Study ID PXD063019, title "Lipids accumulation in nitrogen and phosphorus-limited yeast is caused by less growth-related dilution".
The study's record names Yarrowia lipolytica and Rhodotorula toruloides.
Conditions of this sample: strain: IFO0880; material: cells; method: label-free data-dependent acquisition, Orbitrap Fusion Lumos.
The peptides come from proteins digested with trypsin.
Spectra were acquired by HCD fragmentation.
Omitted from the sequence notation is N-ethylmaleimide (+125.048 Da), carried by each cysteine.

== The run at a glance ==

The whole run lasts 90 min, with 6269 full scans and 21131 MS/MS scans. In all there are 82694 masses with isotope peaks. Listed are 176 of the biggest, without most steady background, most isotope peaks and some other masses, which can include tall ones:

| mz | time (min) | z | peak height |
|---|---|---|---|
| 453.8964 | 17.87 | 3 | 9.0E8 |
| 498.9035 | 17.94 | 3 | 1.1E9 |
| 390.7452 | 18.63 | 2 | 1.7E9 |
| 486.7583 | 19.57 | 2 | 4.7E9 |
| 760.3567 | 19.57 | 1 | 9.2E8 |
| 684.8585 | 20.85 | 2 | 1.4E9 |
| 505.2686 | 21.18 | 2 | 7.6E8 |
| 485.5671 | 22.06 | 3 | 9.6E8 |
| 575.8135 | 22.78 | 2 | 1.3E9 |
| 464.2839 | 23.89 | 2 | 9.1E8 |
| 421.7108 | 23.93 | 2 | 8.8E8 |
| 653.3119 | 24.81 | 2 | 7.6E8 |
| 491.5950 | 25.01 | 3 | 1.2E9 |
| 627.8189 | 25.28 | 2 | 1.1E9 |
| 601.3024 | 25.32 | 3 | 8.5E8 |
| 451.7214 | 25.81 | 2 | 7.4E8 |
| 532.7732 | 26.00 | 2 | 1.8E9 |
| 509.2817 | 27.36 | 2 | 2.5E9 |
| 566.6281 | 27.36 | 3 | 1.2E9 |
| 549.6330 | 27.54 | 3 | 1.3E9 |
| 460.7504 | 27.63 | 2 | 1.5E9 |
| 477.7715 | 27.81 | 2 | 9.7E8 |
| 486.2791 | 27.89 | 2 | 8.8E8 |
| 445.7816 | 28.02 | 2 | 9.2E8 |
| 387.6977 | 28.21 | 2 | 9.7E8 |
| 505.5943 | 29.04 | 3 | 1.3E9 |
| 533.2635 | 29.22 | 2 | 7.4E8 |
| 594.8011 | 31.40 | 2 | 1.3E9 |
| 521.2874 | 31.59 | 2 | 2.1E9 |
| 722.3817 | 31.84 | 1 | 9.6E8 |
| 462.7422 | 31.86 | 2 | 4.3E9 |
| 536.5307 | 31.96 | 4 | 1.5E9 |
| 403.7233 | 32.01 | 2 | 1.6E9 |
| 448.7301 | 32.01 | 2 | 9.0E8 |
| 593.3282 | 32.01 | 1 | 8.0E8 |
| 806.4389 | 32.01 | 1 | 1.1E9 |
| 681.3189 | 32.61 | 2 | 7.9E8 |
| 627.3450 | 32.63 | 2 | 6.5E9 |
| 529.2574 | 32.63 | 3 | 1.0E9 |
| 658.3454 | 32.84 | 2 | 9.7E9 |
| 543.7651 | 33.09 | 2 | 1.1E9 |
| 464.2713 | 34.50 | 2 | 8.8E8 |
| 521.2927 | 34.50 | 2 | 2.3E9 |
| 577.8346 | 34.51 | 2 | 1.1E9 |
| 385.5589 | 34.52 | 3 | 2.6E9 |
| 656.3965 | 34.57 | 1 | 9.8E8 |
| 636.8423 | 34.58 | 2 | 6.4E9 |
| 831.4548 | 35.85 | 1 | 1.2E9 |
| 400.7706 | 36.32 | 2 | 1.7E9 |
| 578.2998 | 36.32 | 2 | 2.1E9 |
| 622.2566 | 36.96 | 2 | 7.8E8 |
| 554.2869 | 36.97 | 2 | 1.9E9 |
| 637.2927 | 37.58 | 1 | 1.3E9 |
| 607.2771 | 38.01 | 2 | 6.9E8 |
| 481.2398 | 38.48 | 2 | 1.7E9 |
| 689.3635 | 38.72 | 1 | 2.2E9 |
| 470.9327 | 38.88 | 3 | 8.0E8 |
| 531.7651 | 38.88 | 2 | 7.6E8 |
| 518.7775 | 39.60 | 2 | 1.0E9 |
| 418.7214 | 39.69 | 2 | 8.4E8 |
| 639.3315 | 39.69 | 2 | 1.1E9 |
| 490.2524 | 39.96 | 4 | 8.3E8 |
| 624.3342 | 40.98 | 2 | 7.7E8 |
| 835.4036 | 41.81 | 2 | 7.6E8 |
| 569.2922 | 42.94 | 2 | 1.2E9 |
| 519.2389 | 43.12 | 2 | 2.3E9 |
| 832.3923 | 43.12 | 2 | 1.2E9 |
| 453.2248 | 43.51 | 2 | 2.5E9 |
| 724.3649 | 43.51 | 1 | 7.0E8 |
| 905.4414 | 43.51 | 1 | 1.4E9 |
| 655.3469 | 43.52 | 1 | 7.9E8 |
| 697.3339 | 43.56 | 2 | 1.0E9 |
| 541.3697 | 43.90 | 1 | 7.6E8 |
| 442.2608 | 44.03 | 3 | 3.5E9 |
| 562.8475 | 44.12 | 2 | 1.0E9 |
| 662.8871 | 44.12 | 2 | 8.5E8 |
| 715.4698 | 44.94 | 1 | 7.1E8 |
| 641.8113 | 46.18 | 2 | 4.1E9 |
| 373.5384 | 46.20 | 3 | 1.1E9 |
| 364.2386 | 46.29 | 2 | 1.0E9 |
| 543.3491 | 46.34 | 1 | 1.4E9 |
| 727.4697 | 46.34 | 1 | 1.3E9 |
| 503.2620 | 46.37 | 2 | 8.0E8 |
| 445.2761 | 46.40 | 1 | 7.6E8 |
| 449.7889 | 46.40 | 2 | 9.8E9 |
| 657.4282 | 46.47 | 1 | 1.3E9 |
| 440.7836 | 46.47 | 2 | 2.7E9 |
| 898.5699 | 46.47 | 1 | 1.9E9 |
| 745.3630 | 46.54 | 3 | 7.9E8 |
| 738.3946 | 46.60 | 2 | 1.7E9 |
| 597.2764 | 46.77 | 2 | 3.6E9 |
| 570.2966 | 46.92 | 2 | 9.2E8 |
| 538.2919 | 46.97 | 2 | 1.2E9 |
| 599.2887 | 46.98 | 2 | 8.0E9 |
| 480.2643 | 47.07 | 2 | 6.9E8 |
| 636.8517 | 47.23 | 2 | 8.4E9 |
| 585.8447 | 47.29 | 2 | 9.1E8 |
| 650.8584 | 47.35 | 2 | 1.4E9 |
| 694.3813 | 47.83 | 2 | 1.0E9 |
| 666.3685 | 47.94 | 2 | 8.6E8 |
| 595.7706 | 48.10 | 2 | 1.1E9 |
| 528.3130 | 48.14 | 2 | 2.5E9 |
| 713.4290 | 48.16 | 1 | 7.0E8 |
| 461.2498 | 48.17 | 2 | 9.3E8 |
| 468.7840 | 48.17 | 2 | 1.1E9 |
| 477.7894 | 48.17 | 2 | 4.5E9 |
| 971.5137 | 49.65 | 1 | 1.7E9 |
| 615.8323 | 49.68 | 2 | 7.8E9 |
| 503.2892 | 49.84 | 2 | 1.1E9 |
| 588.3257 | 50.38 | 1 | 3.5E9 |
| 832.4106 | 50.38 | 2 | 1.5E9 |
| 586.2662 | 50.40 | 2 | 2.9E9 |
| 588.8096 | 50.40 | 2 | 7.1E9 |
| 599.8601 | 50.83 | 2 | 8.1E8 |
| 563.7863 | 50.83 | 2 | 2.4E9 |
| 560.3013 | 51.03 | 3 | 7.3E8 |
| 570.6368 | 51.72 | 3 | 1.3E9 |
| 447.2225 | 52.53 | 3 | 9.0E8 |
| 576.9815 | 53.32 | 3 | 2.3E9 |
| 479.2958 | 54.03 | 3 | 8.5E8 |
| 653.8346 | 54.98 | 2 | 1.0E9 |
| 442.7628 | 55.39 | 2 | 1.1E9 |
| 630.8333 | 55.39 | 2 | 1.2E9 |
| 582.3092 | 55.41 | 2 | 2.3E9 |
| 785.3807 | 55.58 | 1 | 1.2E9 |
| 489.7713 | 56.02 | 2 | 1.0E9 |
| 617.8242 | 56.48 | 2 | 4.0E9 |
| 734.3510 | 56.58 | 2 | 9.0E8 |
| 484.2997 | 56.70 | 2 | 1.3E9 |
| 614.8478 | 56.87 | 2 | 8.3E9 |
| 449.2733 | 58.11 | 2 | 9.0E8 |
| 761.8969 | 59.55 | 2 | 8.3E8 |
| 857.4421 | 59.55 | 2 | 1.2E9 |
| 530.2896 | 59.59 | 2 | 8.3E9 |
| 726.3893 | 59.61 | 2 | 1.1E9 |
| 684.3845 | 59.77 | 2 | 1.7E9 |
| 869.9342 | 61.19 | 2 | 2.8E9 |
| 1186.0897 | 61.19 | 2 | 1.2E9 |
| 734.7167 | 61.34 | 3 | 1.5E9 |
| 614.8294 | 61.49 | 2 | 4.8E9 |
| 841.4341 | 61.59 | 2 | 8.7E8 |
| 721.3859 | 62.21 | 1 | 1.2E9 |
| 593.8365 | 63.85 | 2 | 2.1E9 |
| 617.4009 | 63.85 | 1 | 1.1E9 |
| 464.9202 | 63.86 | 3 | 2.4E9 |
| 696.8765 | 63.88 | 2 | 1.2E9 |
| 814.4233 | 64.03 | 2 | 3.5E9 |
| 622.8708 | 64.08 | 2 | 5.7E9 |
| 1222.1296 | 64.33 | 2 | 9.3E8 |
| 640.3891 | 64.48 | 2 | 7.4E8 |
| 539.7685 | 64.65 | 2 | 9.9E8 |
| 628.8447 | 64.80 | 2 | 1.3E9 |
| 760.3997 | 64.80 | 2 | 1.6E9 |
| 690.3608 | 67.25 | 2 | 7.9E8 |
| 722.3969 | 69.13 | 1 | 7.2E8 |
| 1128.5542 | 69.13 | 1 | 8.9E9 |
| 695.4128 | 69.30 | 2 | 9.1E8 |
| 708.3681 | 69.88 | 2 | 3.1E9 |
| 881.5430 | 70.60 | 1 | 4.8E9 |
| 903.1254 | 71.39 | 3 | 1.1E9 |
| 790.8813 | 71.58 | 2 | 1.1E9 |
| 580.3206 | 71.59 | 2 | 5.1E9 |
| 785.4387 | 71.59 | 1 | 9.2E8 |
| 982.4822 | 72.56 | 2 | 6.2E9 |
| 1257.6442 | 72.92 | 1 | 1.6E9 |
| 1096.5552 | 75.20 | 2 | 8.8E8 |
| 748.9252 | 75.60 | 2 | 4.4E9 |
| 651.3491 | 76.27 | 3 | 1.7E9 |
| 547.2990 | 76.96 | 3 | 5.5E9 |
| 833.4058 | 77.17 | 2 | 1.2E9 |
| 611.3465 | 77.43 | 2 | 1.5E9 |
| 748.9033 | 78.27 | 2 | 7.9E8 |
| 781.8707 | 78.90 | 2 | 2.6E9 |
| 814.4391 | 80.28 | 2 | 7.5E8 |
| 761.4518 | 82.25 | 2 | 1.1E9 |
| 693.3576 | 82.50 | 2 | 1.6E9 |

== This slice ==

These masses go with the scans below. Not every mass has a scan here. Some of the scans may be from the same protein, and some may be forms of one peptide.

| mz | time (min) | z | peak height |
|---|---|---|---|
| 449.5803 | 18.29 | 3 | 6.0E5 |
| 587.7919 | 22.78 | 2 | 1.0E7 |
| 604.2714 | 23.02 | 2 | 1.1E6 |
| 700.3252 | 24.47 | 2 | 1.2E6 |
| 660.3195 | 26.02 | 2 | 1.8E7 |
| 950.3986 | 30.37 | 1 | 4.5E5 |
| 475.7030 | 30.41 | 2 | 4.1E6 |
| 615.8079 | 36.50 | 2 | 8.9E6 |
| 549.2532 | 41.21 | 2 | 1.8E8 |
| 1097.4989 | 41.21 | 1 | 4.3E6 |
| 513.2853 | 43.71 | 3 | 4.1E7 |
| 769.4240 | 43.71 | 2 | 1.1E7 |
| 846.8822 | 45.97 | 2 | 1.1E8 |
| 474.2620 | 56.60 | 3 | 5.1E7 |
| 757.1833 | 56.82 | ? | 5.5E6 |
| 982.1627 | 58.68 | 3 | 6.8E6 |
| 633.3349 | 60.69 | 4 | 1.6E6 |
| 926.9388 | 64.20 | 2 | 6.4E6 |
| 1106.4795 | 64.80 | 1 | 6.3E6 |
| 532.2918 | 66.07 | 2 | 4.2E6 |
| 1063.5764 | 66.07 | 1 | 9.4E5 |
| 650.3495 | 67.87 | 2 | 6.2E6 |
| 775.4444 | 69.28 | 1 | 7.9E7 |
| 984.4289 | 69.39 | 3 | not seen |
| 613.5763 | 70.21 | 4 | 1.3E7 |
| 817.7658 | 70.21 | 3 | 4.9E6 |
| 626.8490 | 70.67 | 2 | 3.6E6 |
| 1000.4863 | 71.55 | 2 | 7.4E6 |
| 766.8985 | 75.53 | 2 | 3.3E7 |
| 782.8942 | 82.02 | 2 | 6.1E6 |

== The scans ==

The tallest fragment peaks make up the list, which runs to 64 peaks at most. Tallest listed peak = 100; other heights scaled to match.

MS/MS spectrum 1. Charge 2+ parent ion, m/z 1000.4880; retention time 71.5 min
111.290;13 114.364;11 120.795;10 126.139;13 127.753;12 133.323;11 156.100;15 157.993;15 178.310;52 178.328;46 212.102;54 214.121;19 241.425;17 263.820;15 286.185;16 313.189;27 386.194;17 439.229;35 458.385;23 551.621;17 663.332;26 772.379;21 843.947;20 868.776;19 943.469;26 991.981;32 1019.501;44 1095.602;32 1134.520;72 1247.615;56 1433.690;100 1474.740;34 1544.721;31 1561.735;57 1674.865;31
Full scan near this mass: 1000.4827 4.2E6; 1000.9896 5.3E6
Peak identities: 663.332 (y6); 1019.501 (y9); 1134.520 (y10); 1247.615 (y11); 1433.690 (y12); 1561.735 (y13); 943.469 (y16++); 212.102 (b2); 439.229 (b4); 1544.721 (y13-NH3); 772.379 (y13-H2O++); 991.981 (prec-NH3++)
Call: NPNLQWLDLQDNTATEK
Match confidence: confident, 99%
Protein: BY PROTMAP: gi|342320572|gb|EGU12512.1| putative Ran GTPase activator [Rhodotorula glutinis ATCC 204091] (FGENESH: predicted gene_7.25, A0A0K3CDJ9)

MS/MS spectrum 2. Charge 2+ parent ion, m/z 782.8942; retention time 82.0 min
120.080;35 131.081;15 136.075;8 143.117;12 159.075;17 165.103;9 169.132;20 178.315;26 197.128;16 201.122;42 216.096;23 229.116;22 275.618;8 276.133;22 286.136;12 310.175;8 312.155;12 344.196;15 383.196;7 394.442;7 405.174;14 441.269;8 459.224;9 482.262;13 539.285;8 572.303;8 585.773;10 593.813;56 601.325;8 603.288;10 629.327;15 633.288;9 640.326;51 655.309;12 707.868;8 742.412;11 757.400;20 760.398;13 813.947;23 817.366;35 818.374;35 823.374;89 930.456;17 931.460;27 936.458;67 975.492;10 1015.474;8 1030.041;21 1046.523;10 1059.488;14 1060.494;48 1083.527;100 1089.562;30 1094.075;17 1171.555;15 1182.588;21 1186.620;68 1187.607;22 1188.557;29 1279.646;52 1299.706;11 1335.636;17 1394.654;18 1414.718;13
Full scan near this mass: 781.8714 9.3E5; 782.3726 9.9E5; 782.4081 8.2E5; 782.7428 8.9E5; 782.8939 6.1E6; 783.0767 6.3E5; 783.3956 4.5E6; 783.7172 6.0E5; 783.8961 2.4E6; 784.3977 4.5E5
Peak identities: 603.288 (y4); 823.374 (y6); 936.458 (y7); 1083.527 (y8); 1182.588 (y9); 1279.646 (y10); 640.326 (y10++); 286.136 (b3); 482.262 (b5); 629.327 (b6); 742.412 (b7); 143.117 (a2); 312.155 (internal DPV); 344.196 (internal PVF); 459.224 (internal DPVF); 120.080 (immonium F); 136.075 (immonium Y)
Call: VADPVFLGYCISR
Match confidence: confident, 99%
Protein: UDP-N-acetylglucosamine diphosphorylase (FGENESH: predicted gene_1.634, A0A0K3C7I8)

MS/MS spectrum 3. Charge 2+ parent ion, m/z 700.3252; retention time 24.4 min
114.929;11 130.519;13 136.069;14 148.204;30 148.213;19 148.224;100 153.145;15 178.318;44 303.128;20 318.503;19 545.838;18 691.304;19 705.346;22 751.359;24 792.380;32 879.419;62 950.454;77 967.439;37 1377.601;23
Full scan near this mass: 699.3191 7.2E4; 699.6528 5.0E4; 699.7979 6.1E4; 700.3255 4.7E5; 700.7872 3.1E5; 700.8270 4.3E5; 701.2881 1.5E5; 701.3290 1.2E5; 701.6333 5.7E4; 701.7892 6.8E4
Peak identities: 705.346 (y7); 792.380 (y8); 879.419 (y9); 950.454 (y10); 303.128 (b3); 691.304 (prec-H2O++)
Call: STNFASSASSTPSR
Match confidence: fairly confident, 90%
Protein: Arf-GAP domain-containing protein (AAT19DRAFT_12523, A0A2T0AGI7)

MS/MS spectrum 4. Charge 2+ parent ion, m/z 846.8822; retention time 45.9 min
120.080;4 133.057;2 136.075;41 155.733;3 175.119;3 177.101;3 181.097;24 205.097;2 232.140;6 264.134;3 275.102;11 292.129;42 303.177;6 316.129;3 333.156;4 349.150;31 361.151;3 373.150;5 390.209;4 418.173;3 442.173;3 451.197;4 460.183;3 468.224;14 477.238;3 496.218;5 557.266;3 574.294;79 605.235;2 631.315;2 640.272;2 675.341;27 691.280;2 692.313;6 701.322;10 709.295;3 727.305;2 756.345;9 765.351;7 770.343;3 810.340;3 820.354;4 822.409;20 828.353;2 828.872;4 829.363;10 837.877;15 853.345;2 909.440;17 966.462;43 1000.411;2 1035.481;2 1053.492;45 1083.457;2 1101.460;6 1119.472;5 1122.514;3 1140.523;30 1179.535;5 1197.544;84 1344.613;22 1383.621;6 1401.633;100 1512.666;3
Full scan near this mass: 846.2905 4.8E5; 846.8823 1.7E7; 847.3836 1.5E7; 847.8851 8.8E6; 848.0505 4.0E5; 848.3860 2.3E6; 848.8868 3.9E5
Peak identities: 175.119 (y1); 232.140 (y2); 303.177 (y3); 390.209 (y4); 477.238 (y5); 574.294 (y6); 675.341 (y7); 822.409 (y8); 909.440 (y9); 966.462 (y10); 1053.492 (y11); 1140.523 (y12); 1197.544 (y13); 1344.613 (y14); 1401.633 (y15); 701.322 (y15++); 765.351 (y16++); 292.129 (b2); 349.150 (b3); 496.218 (b4); 640.272 (b6); 727.305 (b7); 1119.472 (b11); 557.266 (y6-NH3); 1035.481 (y11-H2O); 1122.514 (y12-H2O); 1179.535 (y13-H2O); 1383.621 (y15-H2O); 692.313 (y15-H2O++); 1512.666 (y16-NH3); 756.345 (y16-H2O++); 275.102 (b2-NH3); 709.295 (b7-H2O); 853.345 (b9-H2O); 1000.411 (b10-H2O); 1101.460 (b11-H2O); 264.134 (a2); 468.224 (a4); 837.877 (prec-H2O++); 177.101 (internal GF-CO); 205.097 (internal GF); 333.156 (internal QGF); 120.080 (immonium F); 136.075 (immonium Y)
Call: YQGFGSSGSFTPSSAGR
Match confidence: confident, 99%
Protein: Arf-GAP domain-containing protein (AAT19DRAFT_12523, A0A2T0AGI7)

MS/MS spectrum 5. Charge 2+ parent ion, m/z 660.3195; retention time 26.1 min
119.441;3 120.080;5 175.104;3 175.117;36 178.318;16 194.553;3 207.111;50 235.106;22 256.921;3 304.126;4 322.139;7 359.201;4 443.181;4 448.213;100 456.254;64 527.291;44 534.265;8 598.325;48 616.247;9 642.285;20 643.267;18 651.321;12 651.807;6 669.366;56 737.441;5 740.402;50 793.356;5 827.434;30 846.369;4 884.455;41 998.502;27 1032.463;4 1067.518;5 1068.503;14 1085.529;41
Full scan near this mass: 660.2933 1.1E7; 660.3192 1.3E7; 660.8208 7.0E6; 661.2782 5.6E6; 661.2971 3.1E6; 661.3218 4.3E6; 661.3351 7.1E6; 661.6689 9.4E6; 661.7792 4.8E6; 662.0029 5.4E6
Peak identities: 175.117 (y1); 359.201 (y3); 456.254 (y4); 527.291 (y5); 598.325 (y6); 669.366 (y7); 740.402 (y8); 827.434 (y9); 884.455 (y10); 998.502 (y11); 1085.529 (y12); 235.106 (b2); 322.139 (b3); 1067.518 (y12-H2O); 1068.503 (y12-NH3); 534.265 (y12-H2O++); 304.126 (b3-H2O); 846.369 (b10-H2O); 207.111 (a2); 651.807 (prec-NH3++); 120.080 (immonium F)
Call: SFSNGSAAAAPSPR
Match confidence: confident, 99%
Protein: Uncharacterized protein (FGENESH: predicted gene_5.342, A0A0K3CI94)

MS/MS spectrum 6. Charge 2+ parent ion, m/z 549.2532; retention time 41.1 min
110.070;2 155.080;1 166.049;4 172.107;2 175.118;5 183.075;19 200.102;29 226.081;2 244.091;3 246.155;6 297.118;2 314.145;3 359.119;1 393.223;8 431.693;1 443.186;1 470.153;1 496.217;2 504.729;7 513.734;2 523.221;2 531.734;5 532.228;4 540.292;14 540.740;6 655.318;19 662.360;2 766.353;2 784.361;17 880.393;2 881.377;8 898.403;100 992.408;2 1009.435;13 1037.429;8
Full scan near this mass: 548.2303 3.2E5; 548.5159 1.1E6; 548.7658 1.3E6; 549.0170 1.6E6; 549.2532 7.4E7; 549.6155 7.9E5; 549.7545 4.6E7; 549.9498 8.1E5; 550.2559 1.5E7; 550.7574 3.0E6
Peak identities: 175.118 (y1); 246.155 (y2); 393.223 (y3); 540.292 (y4); 655.318 (y5); 784.361 (y6); 898.403 (y7); 513.734 (y8++); 200.102 (b2); 314.145 (b3); 443.186 (b4); 766.353 (y6-H2O); 880.393 (y7-H2O); 881.377 (y7-NH3); 1009.435 (y8-NH3); 504.729 (y8-H2O++); 183.075 (b2-NH3); 297.118 (b3-NH3); 172.107 (a2); 540.740 (prec-NH3++); 226.081 (internal NE-H2O); 244.091 (internal NE); 359.119 (internal NED)
Call: AQNEDFFAR
Match confidence: confident, 99%
Protein: Arf-GAP domain-containing protein (AAT19DRAFT_12523, A0A2T0AGI7)

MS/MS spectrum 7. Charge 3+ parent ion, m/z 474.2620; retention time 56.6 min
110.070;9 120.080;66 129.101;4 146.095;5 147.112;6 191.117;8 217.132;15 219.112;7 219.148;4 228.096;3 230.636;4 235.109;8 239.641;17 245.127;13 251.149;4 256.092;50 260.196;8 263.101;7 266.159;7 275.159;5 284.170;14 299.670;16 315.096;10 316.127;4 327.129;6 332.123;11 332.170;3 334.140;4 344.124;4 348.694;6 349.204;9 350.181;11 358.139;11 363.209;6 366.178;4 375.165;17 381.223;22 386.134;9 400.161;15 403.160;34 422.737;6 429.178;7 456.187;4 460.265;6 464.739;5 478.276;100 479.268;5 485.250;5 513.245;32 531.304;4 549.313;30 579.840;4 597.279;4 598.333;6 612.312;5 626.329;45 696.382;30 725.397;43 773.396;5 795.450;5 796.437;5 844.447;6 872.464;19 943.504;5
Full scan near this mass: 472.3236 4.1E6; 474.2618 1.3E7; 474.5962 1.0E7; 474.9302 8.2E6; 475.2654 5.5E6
Peak identities: 147.112 (y1); 284.170 (y2); 381.223 (y3); 191.117 (y3++); 478.276 (y4); 239.641 (y4++); 549.313 (y5); 275.159 (y5++); 696.382 (y6); 348.694 (y6++); 795.450 (y7); 579.840 (y10++); 263.101 (b2); 400.161 (b3); 513.245 (b4); 626.329 (b5); 725.397 (b6); 872.464 (b7); 943.504 (b8); 129.101 (y1-H2O); 266.159 (y2-H2O); 460.265 (y4-H2O); 235.109 (a2); 485.250 (a4); 598.333 (a5); 219.112 (internal FA); 251.149 (internal HL); 332.170 (internal PPH); 366.178 (internal DHL); 110.070 (immonium H); 120.080 (immonium F)
Call: FDHLIVFAPPHK
Match confidence: confident, 99%
Protein: DNA-directed RNA polymerases I and III subunit RPAC1 (FGENESH: predicted gene_13.171, A0A0K3CPU6)

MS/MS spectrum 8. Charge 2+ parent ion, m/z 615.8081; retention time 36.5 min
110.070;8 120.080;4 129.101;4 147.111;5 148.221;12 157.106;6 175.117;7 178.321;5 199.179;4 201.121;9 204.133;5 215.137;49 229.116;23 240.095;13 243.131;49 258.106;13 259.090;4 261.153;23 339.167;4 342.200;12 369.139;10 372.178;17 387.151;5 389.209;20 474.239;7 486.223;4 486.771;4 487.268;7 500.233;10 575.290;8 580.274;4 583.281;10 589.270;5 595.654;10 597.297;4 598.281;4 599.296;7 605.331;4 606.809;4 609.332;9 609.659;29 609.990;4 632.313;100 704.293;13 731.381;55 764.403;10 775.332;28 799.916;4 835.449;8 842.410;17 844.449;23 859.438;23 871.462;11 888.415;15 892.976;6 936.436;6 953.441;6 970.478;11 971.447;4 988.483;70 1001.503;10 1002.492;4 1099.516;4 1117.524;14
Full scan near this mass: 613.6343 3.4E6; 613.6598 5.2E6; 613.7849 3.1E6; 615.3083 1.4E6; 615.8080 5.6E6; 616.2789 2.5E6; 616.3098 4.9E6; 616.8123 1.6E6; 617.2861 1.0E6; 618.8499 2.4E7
Peak identities: 147.111 (y1); 204.133 (y2); 261.153 (y3); 389.209 (y4); 575.290 (y5); 632.313 (y6); 731.381 (y7); 859.438 (y8); 988.483 (y9); 1117.524 (y10); 243.131 (b2); 372.178 (b3); 500.233 (b4); 599.296 (b5); 842.410 (b7); 970.478 (b8); 129.101 (y1-H2O); 971.447 (y9-NH3); 1099.516 (y10-H2O); 953.441 (b8-NH3); 215.137 (a2); 606.809 (prec-H2O++); 240.095 (internal EQ-H2O); 258.106 (internal EQ); 259.090 (internal EE); 369.139 (internal EEQ-H2O); 387.151 (internal EEQ)
Call: LEEQVGWQGGK
Match confidence: confident, 99%
Protein: CWC16 protein (AAT19DRAFT_11428, A0A2S9ZWQ9)

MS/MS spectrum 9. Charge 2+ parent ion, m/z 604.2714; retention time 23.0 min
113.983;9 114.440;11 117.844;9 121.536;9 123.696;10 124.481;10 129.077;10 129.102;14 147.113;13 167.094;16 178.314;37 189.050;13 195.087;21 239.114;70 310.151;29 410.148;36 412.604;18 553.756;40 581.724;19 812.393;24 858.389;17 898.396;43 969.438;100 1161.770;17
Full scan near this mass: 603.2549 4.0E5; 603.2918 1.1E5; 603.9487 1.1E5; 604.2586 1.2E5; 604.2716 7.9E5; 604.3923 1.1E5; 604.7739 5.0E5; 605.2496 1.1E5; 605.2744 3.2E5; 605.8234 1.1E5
Peak identities: 147.113 (y1); 898.396 (y7); 969.438 (y8); 553.756 (y9++); 239.114 (b2); 310.151 (b3); 129.102 (y1-H2O)
Call: THAYGWESEK
Match confidence: fairly confident, 90%
Protein: cysteine desulfurase (FGENESH: predicted gene_4.213, A0A0K3CHA4)

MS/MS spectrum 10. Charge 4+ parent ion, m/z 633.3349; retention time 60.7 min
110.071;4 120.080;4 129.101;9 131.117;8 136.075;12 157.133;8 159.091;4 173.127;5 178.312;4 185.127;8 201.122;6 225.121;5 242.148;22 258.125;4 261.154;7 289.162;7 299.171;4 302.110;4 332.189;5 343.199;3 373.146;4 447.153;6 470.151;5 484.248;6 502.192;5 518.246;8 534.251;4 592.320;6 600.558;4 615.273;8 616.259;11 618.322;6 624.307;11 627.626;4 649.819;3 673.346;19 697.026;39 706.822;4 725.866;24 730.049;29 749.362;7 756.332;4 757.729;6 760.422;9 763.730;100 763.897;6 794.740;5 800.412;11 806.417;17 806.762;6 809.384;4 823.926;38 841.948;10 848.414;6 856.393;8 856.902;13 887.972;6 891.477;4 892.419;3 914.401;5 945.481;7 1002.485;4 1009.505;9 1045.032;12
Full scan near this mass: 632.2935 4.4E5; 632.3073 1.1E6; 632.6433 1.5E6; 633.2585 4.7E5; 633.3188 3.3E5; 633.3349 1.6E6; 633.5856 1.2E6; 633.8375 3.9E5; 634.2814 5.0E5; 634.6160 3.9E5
Peak identities: none
Call: none found

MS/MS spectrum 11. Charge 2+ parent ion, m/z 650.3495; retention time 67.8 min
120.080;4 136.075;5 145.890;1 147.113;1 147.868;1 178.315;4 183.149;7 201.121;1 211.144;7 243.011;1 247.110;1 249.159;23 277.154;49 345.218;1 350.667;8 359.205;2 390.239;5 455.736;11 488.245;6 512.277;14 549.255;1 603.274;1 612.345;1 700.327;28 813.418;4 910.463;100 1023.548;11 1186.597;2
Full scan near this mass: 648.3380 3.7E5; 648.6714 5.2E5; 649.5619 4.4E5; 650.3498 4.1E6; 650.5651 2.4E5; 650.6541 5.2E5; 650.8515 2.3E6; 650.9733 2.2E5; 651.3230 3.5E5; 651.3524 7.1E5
Peak identities: 910.463 (y8); 455.736 (y8++); 1023.548 (y9); 512.277 (y9++); 277.154 (b2); 390.239 (b3); 249.159 (a2); 201.121 (internal LS); 120.080 (immonium F); 136.075 (immonium Y)
Call: LYLSELTAFSR
Match confidence: tentative, 60%
Protein: RHTO0S08e07778g1_1 (RHTO0S_08e07778g, A0A061B368), if the peptide is right

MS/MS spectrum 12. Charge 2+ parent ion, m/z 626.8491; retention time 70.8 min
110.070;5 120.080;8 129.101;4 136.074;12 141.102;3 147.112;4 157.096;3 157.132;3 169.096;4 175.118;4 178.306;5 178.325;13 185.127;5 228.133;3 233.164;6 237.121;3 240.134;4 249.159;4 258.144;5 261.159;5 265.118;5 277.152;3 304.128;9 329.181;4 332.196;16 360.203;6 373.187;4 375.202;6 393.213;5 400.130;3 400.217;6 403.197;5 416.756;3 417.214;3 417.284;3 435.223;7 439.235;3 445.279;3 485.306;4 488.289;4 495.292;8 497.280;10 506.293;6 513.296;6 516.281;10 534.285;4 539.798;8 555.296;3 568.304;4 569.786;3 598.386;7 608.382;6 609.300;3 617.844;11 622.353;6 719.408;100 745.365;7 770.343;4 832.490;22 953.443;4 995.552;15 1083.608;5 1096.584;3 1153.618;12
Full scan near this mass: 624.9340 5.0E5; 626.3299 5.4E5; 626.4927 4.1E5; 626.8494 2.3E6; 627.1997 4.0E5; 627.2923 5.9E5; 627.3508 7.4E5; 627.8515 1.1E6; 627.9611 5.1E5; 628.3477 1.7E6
Peak identities: 147.112 (y1); 622.353 (y6); 719.408 (y7); 360.203 (y7++); 832.490 (y8); 995.552 (y9); 1096.584 (y10); 1153.618 (y11); 157.096 (b2); 258.144 (b3); 534.285 (b5); 539.798 (y10-H2O++); 568.304 (y11-H2O++); 240.134 (b3-H2O); 403.197 (b4-H2O); 516.281 (b5-H2O); 129.101 (a2); 506.293 (a5); 617.844 (prec-H2O++); 237.121 (internal TY-CO); 249.159 (internal YL-CO); 265.118 (internal TY); 277.152 (internal YL); 373.187 (internal PGFA); 435.223 (internal GTYL); 120.080 (immonium F); 136.074 (immonium Y)
Call: VGTYLPGFASLK
Match confidence: confident, 99%
Protein: RHTO0S04e04588g1_1 (RHTO0S_04e04588g, A0A061AQF3)

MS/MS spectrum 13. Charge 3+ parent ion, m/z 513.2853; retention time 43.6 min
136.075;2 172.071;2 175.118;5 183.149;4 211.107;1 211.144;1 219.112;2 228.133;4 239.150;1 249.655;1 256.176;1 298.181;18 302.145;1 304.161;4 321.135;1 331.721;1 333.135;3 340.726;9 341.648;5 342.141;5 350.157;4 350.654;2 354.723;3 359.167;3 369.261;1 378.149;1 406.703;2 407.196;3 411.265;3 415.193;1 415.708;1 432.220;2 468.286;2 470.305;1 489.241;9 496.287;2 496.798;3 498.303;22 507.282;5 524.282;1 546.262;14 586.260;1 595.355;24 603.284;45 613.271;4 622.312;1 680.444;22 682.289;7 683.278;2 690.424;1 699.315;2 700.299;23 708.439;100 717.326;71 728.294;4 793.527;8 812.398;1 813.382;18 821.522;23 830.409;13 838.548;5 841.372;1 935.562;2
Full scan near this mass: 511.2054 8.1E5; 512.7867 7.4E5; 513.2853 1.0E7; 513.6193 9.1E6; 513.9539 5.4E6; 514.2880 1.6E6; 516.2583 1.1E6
Peak identities: 175.118 (y1); 304.161 (y2); 432.220 (y3); 489.241 (y4); 546.262 (y5); 603.284 (y6); 302.145 (y6++); 717.326 (y7); 359.167 (y7++); 830.409 (y8); 415.708 (y8++); 256.176 (b2); 369.261 (b3); 498.303 (b4); 249.655 (b4++); 595.355 (b5); 298.181 (b5++); 708.439 (b6); 354.723 (b6++); 821.522 (b7); 411.265 (b7++); 935.562 (b8); 468.286 (b8++); 496.798 (b9++); 415.193 (y3-NH3); 586.260 (y6-NH3); 699.315 (y7-H2O); 700.299 (y7-NH3); 350.654 (y7-NH3++); 812.398 (y8-H2O); 813.382 (y8-NH3); 406.703 (y8-H2O++); 407.196 (y8-NH3++); 239.150 (b2-NH3); 690.424 (b6-H2O); 470.305 (a4); 680.444 (a6); 793.527 (a7); 507.282 (prec-H2O+++); 172.071 (internal NG); 183.149 (internal PI-CO); 211.144 (internal PI); 228.133 (internal IN); 496.287 (internal RLEP)
Call: VRLEPIINGGGQER
Match confidence: confident, 99%
Protein: cysteine desulfurase (FGENESH: predicted gene_4.213, A0A0K3CHA4)

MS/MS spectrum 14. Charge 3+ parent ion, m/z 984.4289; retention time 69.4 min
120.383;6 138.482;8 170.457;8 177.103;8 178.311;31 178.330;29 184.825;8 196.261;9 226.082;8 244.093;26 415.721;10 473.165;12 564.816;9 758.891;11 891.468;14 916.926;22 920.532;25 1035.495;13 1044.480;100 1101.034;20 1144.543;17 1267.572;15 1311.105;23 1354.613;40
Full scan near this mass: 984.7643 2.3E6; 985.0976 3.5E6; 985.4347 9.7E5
Peak identities: 891.468 (y7); 916.926 (y15++); 1044.480 (y18++); 1101.034 (y19++); 1144.543 (y20++); 1267.572 (y22++); 1311.105 (y23++); 1354.613 (y24++); 244.093 (b2); 1035.495 (y18-H2O++); 226.082 (b2-H2O)
Call: NESSDMSLPSAPHWSTDMSPYQDLQK
Match confidence: fairly confident, 90%
Protein: DASH complex subunit ASK1 (FGENESH: predicted gene_1.450, A0A0K3C4M6)

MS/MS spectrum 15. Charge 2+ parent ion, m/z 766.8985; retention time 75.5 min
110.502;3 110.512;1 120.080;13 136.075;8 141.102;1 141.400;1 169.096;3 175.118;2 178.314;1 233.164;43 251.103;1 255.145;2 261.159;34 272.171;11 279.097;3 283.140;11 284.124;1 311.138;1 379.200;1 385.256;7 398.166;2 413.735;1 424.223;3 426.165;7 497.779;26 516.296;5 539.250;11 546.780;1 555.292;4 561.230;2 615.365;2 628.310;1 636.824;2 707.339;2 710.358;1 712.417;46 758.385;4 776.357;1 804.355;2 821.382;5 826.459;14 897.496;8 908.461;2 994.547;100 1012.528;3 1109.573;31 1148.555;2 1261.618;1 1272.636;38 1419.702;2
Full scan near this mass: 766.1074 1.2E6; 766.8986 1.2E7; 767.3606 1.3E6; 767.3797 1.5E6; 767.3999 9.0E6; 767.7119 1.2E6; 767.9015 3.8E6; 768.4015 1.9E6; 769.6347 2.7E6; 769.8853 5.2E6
Peak identities: 175.118 (y1); 272.171 (y2); 385.256 (y3); 516.296 (y4); 615.365 (y5); 712.417 (y6); 826.459 (y7); 413.735 (y7++); 897.496 (y8); 994.547 (y9); 497.779 (y9++); 1109.573 (y10); 555.292 (y10++); 1272.636 (y11); 636.824 (y11++); 1419.702 (y12); 710.358 (y12++); 261.159 (b2); 424.223 (b3); 539.250 (b4); 707.339 (b6); 821.382 (b7); 1261.618 (b11); 255.145 (y2-NH3); 546.780 (y10-NH3++); 628.310 (y11-NH3++); 804.355 (b7-NH3); 233.164 (a2); 758.385 (prec-NH3++); 141.102 (internal PA-CO); 169.096 (internal PA); 251.103 (internal YD-CO); 279.097 (internal YD); 283.140 (internal PAN); 284.124 (internal DPA); 311.138 (internal FY); 398.166 (internal DPAN); 426.165 (internal FYD); 120.080 (immonium F); 136.075 (immonium Y)
Call: LFYDPANPVMLPR
Match confidence: confident, 99%
Protein: DASH complex subunit ASK1 (FGENESH: predicted gene_1.450, A0A0K3C4M6)

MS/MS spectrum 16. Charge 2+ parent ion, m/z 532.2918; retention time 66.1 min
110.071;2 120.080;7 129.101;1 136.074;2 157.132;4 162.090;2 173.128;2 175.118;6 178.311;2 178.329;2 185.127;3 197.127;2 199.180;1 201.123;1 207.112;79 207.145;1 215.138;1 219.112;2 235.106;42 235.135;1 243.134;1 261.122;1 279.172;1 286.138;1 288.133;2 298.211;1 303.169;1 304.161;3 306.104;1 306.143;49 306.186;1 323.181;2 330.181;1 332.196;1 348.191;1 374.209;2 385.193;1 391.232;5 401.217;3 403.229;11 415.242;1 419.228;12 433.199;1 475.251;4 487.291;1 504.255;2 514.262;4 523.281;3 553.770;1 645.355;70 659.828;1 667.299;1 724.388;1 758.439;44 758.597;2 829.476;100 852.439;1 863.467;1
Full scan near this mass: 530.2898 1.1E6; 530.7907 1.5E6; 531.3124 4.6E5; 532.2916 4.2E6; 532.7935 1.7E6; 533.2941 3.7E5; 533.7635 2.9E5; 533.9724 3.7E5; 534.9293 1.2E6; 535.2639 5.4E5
Peak identities: 175.118 (y1); 304.161 (y2); 403.229 (y3); 645.355 (y5); 323.181 (y5++); 758.439 (y6); 829.476 (y7); 415.242 (y7++); 235.106 (b2); 306.143 (b3); 419.228 (b4); 514.262 (y4-H2O); 288.133 (b3-H2O); 401.217 (b4-H2O); 207.112 (a2); 391.232 (a4); 523.281 (prec-H2O++); 157.132 (internal AL-CO); 185.127 (internal AL); 215.138 (internal LE-CO); 219.112 (internal FA); 243.134 (internal LE); 298.211 (internal ALL); 332.196 (internal FAL); 120.080 (immonium F)
Call: SFALLEVER
Match confidence: confident, 99%
Protein: UDP-N-acetylglucosamine diphosphorylase (FGENESH: predicted gene_1.634, A0A0K3C7I8)

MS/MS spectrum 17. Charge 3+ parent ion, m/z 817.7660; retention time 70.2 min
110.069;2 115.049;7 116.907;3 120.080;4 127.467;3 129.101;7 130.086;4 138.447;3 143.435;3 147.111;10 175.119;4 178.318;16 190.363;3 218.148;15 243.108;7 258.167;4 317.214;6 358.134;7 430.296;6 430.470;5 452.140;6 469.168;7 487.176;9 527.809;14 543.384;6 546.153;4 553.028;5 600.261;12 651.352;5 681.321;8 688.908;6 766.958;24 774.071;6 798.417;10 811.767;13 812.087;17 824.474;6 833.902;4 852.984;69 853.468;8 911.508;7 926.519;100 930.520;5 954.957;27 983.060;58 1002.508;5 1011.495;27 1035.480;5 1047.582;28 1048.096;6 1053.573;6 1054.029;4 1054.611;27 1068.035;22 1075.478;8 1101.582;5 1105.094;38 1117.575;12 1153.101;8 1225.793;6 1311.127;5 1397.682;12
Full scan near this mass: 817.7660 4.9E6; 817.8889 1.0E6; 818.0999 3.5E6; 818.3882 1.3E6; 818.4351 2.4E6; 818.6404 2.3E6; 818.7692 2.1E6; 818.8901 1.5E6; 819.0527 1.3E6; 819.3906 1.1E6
Peak identities: 147.111 (y1); 218.148 (y2); 317.214 (y3); 430.296 (y4); 543.384 (y5); 1054.611 (y10); 527.809 (y10++); 688.908 (y13++); 766.958 (y14++); 824.474 (y15++); 852.984 (y16++); 926.519 (y17++); 983.060 (y18++); 1047.582 (y19++); 1105.094 (y20++); 115.049 (b2); 243.108 (b3); 358.134 (b4); 487.176 (b5); 600.261 (b6); 1075.478 (b10); 1397.682 (b13); 954.957 (b18++); 1011.495 (b19++); 1068.035 (b20++); 1117.575 (b21++); 1153.101 (b22++); 129.101 (y1-H2O); 130.086 (y1-NH3); 469.168 (b5-H2O); 811.767 (prec-H2O+++); 812.087 (prec-NH3+++); 120.080 (immonium F)
Call: GGQDELFGDRPPKPAIDDILVAK
Match confidence: confident, 99%
Protein: DNA-directed RNA polymerases I and III subunit RPAC1 (FGENESH: predicted gene_13.171, A0A0K3CPU6)

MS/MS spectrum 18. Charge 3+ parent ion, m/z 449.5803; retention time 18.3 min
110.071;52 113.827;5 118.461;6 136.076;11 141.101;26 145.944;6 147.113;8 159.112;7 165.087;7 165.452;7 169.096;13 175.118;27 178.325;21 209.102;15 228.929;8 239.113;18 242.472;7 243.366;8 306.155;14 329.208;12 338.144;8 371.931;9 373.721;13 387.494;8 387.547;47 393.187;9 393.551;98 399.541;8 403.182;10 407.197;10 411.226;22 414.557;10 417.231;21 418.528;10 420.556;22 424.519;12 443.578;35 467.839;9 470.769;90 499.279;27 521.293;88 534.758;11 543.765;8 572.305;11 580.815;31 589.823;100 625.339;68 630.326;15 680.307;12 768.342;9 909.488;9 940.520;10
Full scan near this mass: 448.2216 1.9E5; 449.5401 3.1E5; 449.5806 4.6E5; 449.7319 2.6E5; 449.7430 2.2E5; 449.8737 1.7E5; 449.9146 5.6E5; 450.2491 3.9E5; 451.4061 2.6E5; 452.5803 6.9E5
Peak identities: 175.118 (y1); 329.208 (y5++); 940.520 (y8); 470.769 (y8++); 521.293 (y9++); 589.823 (y10++); 393.551 (y10+++); 625.339 (y11++); 417.231 (y11+++); 169.096 (b2); 306.155 (b3); 407.197 (b4); 580.815 (y10-H2O++); 141.101 (a2); 443.578 (prec-H2O+++); 209.102 (internal AH); 239.113 (internal HT); 110.071 (immonium H)
Call: PAHTPADRNLVR
Match confidence: confident, 99%
Protein: DNA-directed RNA polymerases I and III subunit RPAC1 (FGENESH: predicted gene_13.171, A0A0K3CPU6)

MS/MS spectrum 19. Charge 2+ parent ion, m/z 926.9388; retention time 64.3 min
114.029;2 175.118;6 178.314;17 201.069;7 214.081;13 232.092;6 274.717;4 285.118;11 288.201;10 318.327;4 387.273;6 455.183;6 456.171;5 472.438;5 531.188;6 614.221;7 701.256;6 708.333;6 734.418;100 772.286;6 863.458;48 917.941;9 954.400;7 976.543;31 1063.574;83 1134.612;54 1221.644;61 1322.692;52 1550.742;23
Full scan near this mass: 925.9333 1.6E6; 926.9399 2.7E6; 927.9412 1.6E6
Peak identities: 175.118 (y1); 288.201 (y2); 387.273 (y3); 734.418 (y6); 863.458 (y7); 976.543 (y8); 1063.574 (y9); 1134.612 (y10); 1221.644 (y11); 1322.692 (y12); 1550.742 (y13); 232.092 (b3); 531.188 (b5); 214.081 (b3-H2O); 285.118 (b4-H2O); 614.221 (b6-H2O); 701.256 (b7-H2O); 772.286 (b8-H2O); 917.941 (prec-H2O++)
Call: SGSACTSASLEPSYVLR
Match confidence: confident, 99%
Protein: cysteine desulfurase (FGENESH: predicted gene_4.213, A0A0K3CHA4)

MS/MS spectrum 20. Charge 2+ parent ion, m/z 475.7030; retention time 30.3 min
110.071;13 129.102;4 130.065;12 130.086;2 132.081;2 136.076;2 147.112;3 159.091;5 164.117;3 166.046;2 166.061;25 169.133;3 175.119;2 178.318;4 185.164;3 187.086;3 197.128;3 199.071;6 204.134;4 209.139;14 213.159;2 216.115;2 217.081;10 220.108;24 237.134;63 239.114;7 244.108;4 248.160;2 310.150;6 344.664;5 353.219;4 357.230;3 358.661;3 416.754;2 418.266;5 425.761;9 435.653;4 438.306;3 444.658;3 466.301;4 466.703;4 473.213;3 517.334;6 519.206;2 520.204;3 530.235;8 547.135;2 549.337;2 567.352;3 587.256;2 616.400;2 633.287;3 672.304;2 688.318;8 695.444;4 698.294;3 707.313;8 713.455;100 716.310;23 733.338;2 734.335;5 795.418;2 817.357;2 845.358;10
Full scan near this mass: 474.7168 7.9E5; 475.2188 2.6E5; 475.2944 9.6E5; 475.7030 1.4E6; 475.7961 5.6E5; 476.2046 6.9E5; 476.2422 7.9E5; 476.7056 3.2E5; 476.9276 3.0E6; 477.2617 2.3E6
Peak identities: 239.114 (b2); 310.150 (b3); 473.213 (b4); 530.235 (b5); 716.310 (b6); 358.661 (b6++); 845.358 (b7); 217.081 (y2-H2O); 688.318 (a6); 817.357 (a7); 466.703 (prec-H2O++); 110.071 (immonium H); 136.076 (immonium Y); 159.091 (immonium W)
Call: THAYGWES
Match confidence: fairly confident, 95%
Protein: cysteine desulfurase (FGENESH: predicted gene_4.213, A0A0K3CHA4)

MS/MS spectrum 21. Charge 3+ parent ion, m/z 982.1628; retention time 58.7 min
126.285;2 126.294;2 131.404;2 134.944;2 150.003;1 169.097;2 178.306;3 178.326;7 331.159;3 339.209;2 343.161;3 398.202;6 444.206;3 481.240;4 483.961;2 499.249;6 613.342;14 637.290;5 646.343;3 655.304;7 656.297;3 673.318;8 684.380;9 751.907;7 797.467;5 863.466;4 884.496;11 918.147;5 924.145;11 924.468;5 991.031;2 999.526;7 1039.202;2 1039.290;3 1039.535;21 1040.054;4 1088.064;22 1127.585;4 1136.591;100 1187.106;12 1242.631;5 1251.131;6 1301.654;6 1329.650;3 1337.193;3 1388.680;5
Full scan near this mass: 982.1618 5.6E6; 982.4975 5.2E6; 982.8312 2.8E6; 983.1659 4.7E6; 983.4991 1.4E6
Peak identities: 613.342 (y6); 684.380 (y7); 797.467 (y8); 884.496 (y9); 999.526 (y10); 1329.650 (y13); 1039.535 (y20++); 1088.064 (y21++); 1136.591 (y22++); 1187.106 (y23++); 1251.131 (y24++); 1301.654 (y25++); 1337.193 (y26++); 924.145 (y27+++); 343.161 (b4); 444.206 (b5); 673.318 (b7); 1127.585 (y22-H2O++); 1242.631 (y24-NH3++); 655.304 (b7-H2O); 656.297 (b7-NH3); 169.097 (internal PA); 331.159 (internal TQT); 398.202 (internal PATQ); 499.249 (internal PATQT)
Call: SSPATQTPPPPKPEVTGSWDSLAPQAAAR
Match confidence: fairly confident, 90%
Protein: Arf-GAP domain-containing protein (AAT19DRAFT_12523, A0A2T0AGI7)

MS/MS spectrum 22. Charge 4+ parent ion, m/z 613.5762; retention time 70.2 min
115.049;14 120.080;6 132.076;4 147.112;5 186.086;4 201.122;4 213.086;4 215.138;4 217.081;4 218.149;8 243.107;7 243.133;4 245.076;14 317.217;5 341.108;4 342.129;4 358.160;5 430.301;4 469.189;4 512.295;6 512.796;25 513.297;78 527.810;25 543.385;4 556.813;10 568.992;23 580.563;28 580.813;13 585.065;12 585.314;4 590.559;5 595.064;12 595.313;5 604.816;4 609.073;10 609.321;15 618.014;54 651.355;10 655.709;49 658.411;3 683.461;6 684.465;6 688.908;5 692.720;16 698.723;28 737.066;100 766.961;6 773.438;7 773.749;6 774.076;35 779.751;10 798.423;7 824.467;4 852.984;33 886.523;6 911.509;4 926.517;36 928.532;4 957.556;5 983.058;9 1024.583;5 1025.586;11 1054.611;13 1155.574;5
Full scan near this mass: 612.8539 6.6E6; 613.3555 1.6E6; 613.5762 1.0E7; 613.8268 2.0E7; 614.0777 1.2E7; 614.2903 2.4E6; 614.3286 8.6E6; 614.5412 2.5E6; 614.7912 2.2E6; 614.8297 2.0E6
Same neutral mass as scan 17, in a different charge state and at about the same time. Recurring here: that scan's y10, y10++, y13++, y14++, y15++, y16++, y17++ and y18++.
Peak identities: 147.112 (y1); 218.149 (y2); 317.217 (y3); 430.301 (y4); 543.385 (y5); 658.411 (y6); 773.438 (y7); 886.523 (y8); 957.556 (y9); 1054.611 (y10); 527.810 (y10++); 688.908 (y13++); 766.961 (y14++); 824.467 (y15++); 852.984 (y16++); 568.992 (y16+++); 926.517 (y17++); 618.014 (y17+++); 983.058 (y18++); 655.709 (y18+++); 698.723 (y19+++); 737.066 (y20+++); 779.751 (y21+++); 585.065 (y21++++); 115.049 (b2); 243.107 (b3); 201.122 (y2-NH3); 341.108 (b4-NH3); 609.073 (prec-H2O++++); 609.321 (prec-NH3++++); 186.086 (internal GQ); 215.138 (internal EL-CO); 217.081 (internal DE-CO); 243.133 (internal EL); 245.076 (internal DE); 358.160 (internal DEL); 120.080 (immonium F); 585.314 (y21++++ iso1)
Call: GGQDELFGDRPPKPAIDDILVAK
Match confidence: confident, 99%
Protein: DNA-directed RNA polymerases I and III subunit RPAC1 (FGENESH: predicted gene_13.171, A0A0K3CPU6)

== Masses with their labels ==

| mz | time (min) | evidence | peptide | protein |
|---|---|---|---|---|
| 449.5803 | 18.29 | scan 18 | PAHTPADRNLVR | DNA-directed RNA polymerases I and III subunit RPAC1 (A0A0K3CPU6) |
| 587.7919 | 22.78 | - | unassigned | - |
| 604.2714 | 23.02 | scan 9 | THAYGWESEK | cysteine desulfurase (A0A0K3CHA4) |
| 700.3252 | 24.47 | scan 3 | STNFASSASSTPSR | Arf-GAP domain-containing protein (A0A2T0AGI7) |
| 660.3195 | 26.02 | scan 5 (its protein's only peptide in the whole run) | SFSNGSAAAAPSPR | Uncharacterized protein (A0A0K3CI94) (rests on one peptide) |
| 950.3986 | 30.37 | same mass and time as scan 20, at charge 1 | THAYGWES | cysteine desulfurase (A0A0K3CHA4) |
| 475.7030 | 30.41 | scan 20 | THAYGWES | cysteine desulfurase (A0A0K3CHA4) |
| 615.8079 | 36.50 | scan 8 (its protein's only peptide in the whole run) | LEEQVGWQGGK | CWC16 protein (A0A2S9ZWQ9) (rests on one peptide) |
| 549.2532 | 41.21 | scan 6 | AQNEDFFAR | Arf-GAP domain-containing protein (A0A2T0AGI7) |
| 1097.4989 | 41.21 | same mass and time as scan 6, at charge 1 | AQNEDFFAR | Arf-GAP domain-containing protein (A0A2T0AGI7) |
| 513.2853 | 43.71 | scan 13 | VRLEPIINGGGQER | cysteine desulfurase (A0A0K3CHA4) |
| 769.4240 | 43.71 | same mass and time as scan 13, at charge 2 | VRLEPIINGGGQER | cysteine desulfurase (A0A0K3CHA4) |
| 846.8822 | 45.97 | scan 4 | YQGFGSSGSFTPSSAGR | Arf-GAP domain-containing protein (A0A2T0AGI7) |
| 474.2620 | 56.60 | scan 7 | FDHLIVFAPPHK | DNA-directed RNA polymerases I and III subunit RPAC1 (A0A0K3CPU6) |
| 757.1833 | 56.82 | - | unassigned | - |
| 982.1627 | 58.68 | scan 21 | SSPATQTPPPPKPEVTGSWDSLAPQAAAR | Arf-GAP domain-containing protein (A0A2T0AGI7) |
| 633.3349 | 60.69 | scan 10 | unassigned | - |
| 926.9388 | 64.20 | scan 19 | SGSACTSASLEPSYVLR | cysteine desulfurase (A0A0K3CHA4) |
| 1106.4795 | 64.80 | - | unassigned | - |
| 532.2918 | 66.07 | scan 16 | SFALLEVER | UDP-N-acetylglucosamine diphosphorylase (A0A0K3C7I8) |
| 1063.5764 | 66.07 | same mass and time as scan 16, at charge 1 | SFALLEVER | UDP-N-acetylglucosamine diphosphorylase (A0A0K3C7I8) |
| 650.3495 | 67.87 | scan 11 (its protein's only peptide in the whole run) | LYLSELTAFSR (uncertain) | RHTO0S08e07778g1_1 (A0A061B368), if the peptide is right (rests on one peptide) |
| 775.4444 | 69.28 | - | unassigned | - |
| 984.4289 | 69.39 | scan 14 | NESSDMSLPSAPHWSTDMSPYQDLQK | DASH complex subunit ASK1 (A0A0K3C4M6) |
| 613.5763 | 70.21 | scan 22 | GGQDELFGDRPPKPAIDDILVAK | DNA-directed RNA polymerases I and III subunit RPAC1 (A0A0K3CPU6) |
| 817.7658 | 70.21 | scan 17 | GGQDELFGDRPPKPAIDDILVAK | DNA-directed RNA polymerases I and III subunit RPAC1 (A0A0K3CPU6) |
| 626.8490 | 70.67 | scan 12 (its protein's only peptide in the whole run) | VGTYLPGFASLK | RHTO0S04e04588g1_1 (A0A061AQF3) (rests on one peptide) |
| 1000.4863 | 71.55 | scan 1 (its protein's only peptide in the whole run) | NPNLQWLDLQDNTATEK | BY PROTMAP: gi|342320572|gb|EGU12512.1| putative Ran GTPase activator [Rhodotorula glutinis ATCC 204091] (A0A0K3CDJ9) (rests on one peptide) |
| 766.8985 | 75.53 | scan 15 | LFYDPANPVMLPR | DASH complex subunit ASK1 (A0A0K3C4M6) |
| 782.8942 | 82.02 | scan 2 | VADPVFLGYCISR | UDP-N-acetylglucosamine diphosphorylase (A0A0K3C7I8) |

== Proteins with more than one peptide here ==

- Scans 2 and 16: 2 peptides of UDP-N-acetylglucosamine diphosphorylase (FGENESH: predicted gene_1.634, A0A0K3C7I8). These scans cover residues 267-279 and 402-410 of its 494 residues.
- Scans 3, 4, 6 and 21: 4 peptides of Arf-GAP domain-containing protein (AAT19DRAFT_12523, A0A2T0AGI7). These scans cover residues 147-160, 174-182, 202-218 and 403-431 of its 457 residues.
- Scans 7, 17, 18 and 22: 3 peptides of DNA-directed RNA polymerases I and III subunit RPAC1 (FGENESH: predicted gene_13.171, A0A0K3CPU6). These scans cover residues 44-55, 216-238 and 460-471 of its 797 residues.
- Scans 9, 13, 19 and 20: 4 peptides of cysteine desulfurase (FGENESH: predicted gene_4.213, A0A0K3CHA4). These scans cover residues 159-168, 344-357 and 444-460 of its 524 residues.
- Scans 14 and 15: 2 peptides of DASH complex subunit ASK1 (FGENESH: predicted gene_1.450, A0A0K3C4M6). These scans cover residues 10-22 and 156-181 of its 691 residues.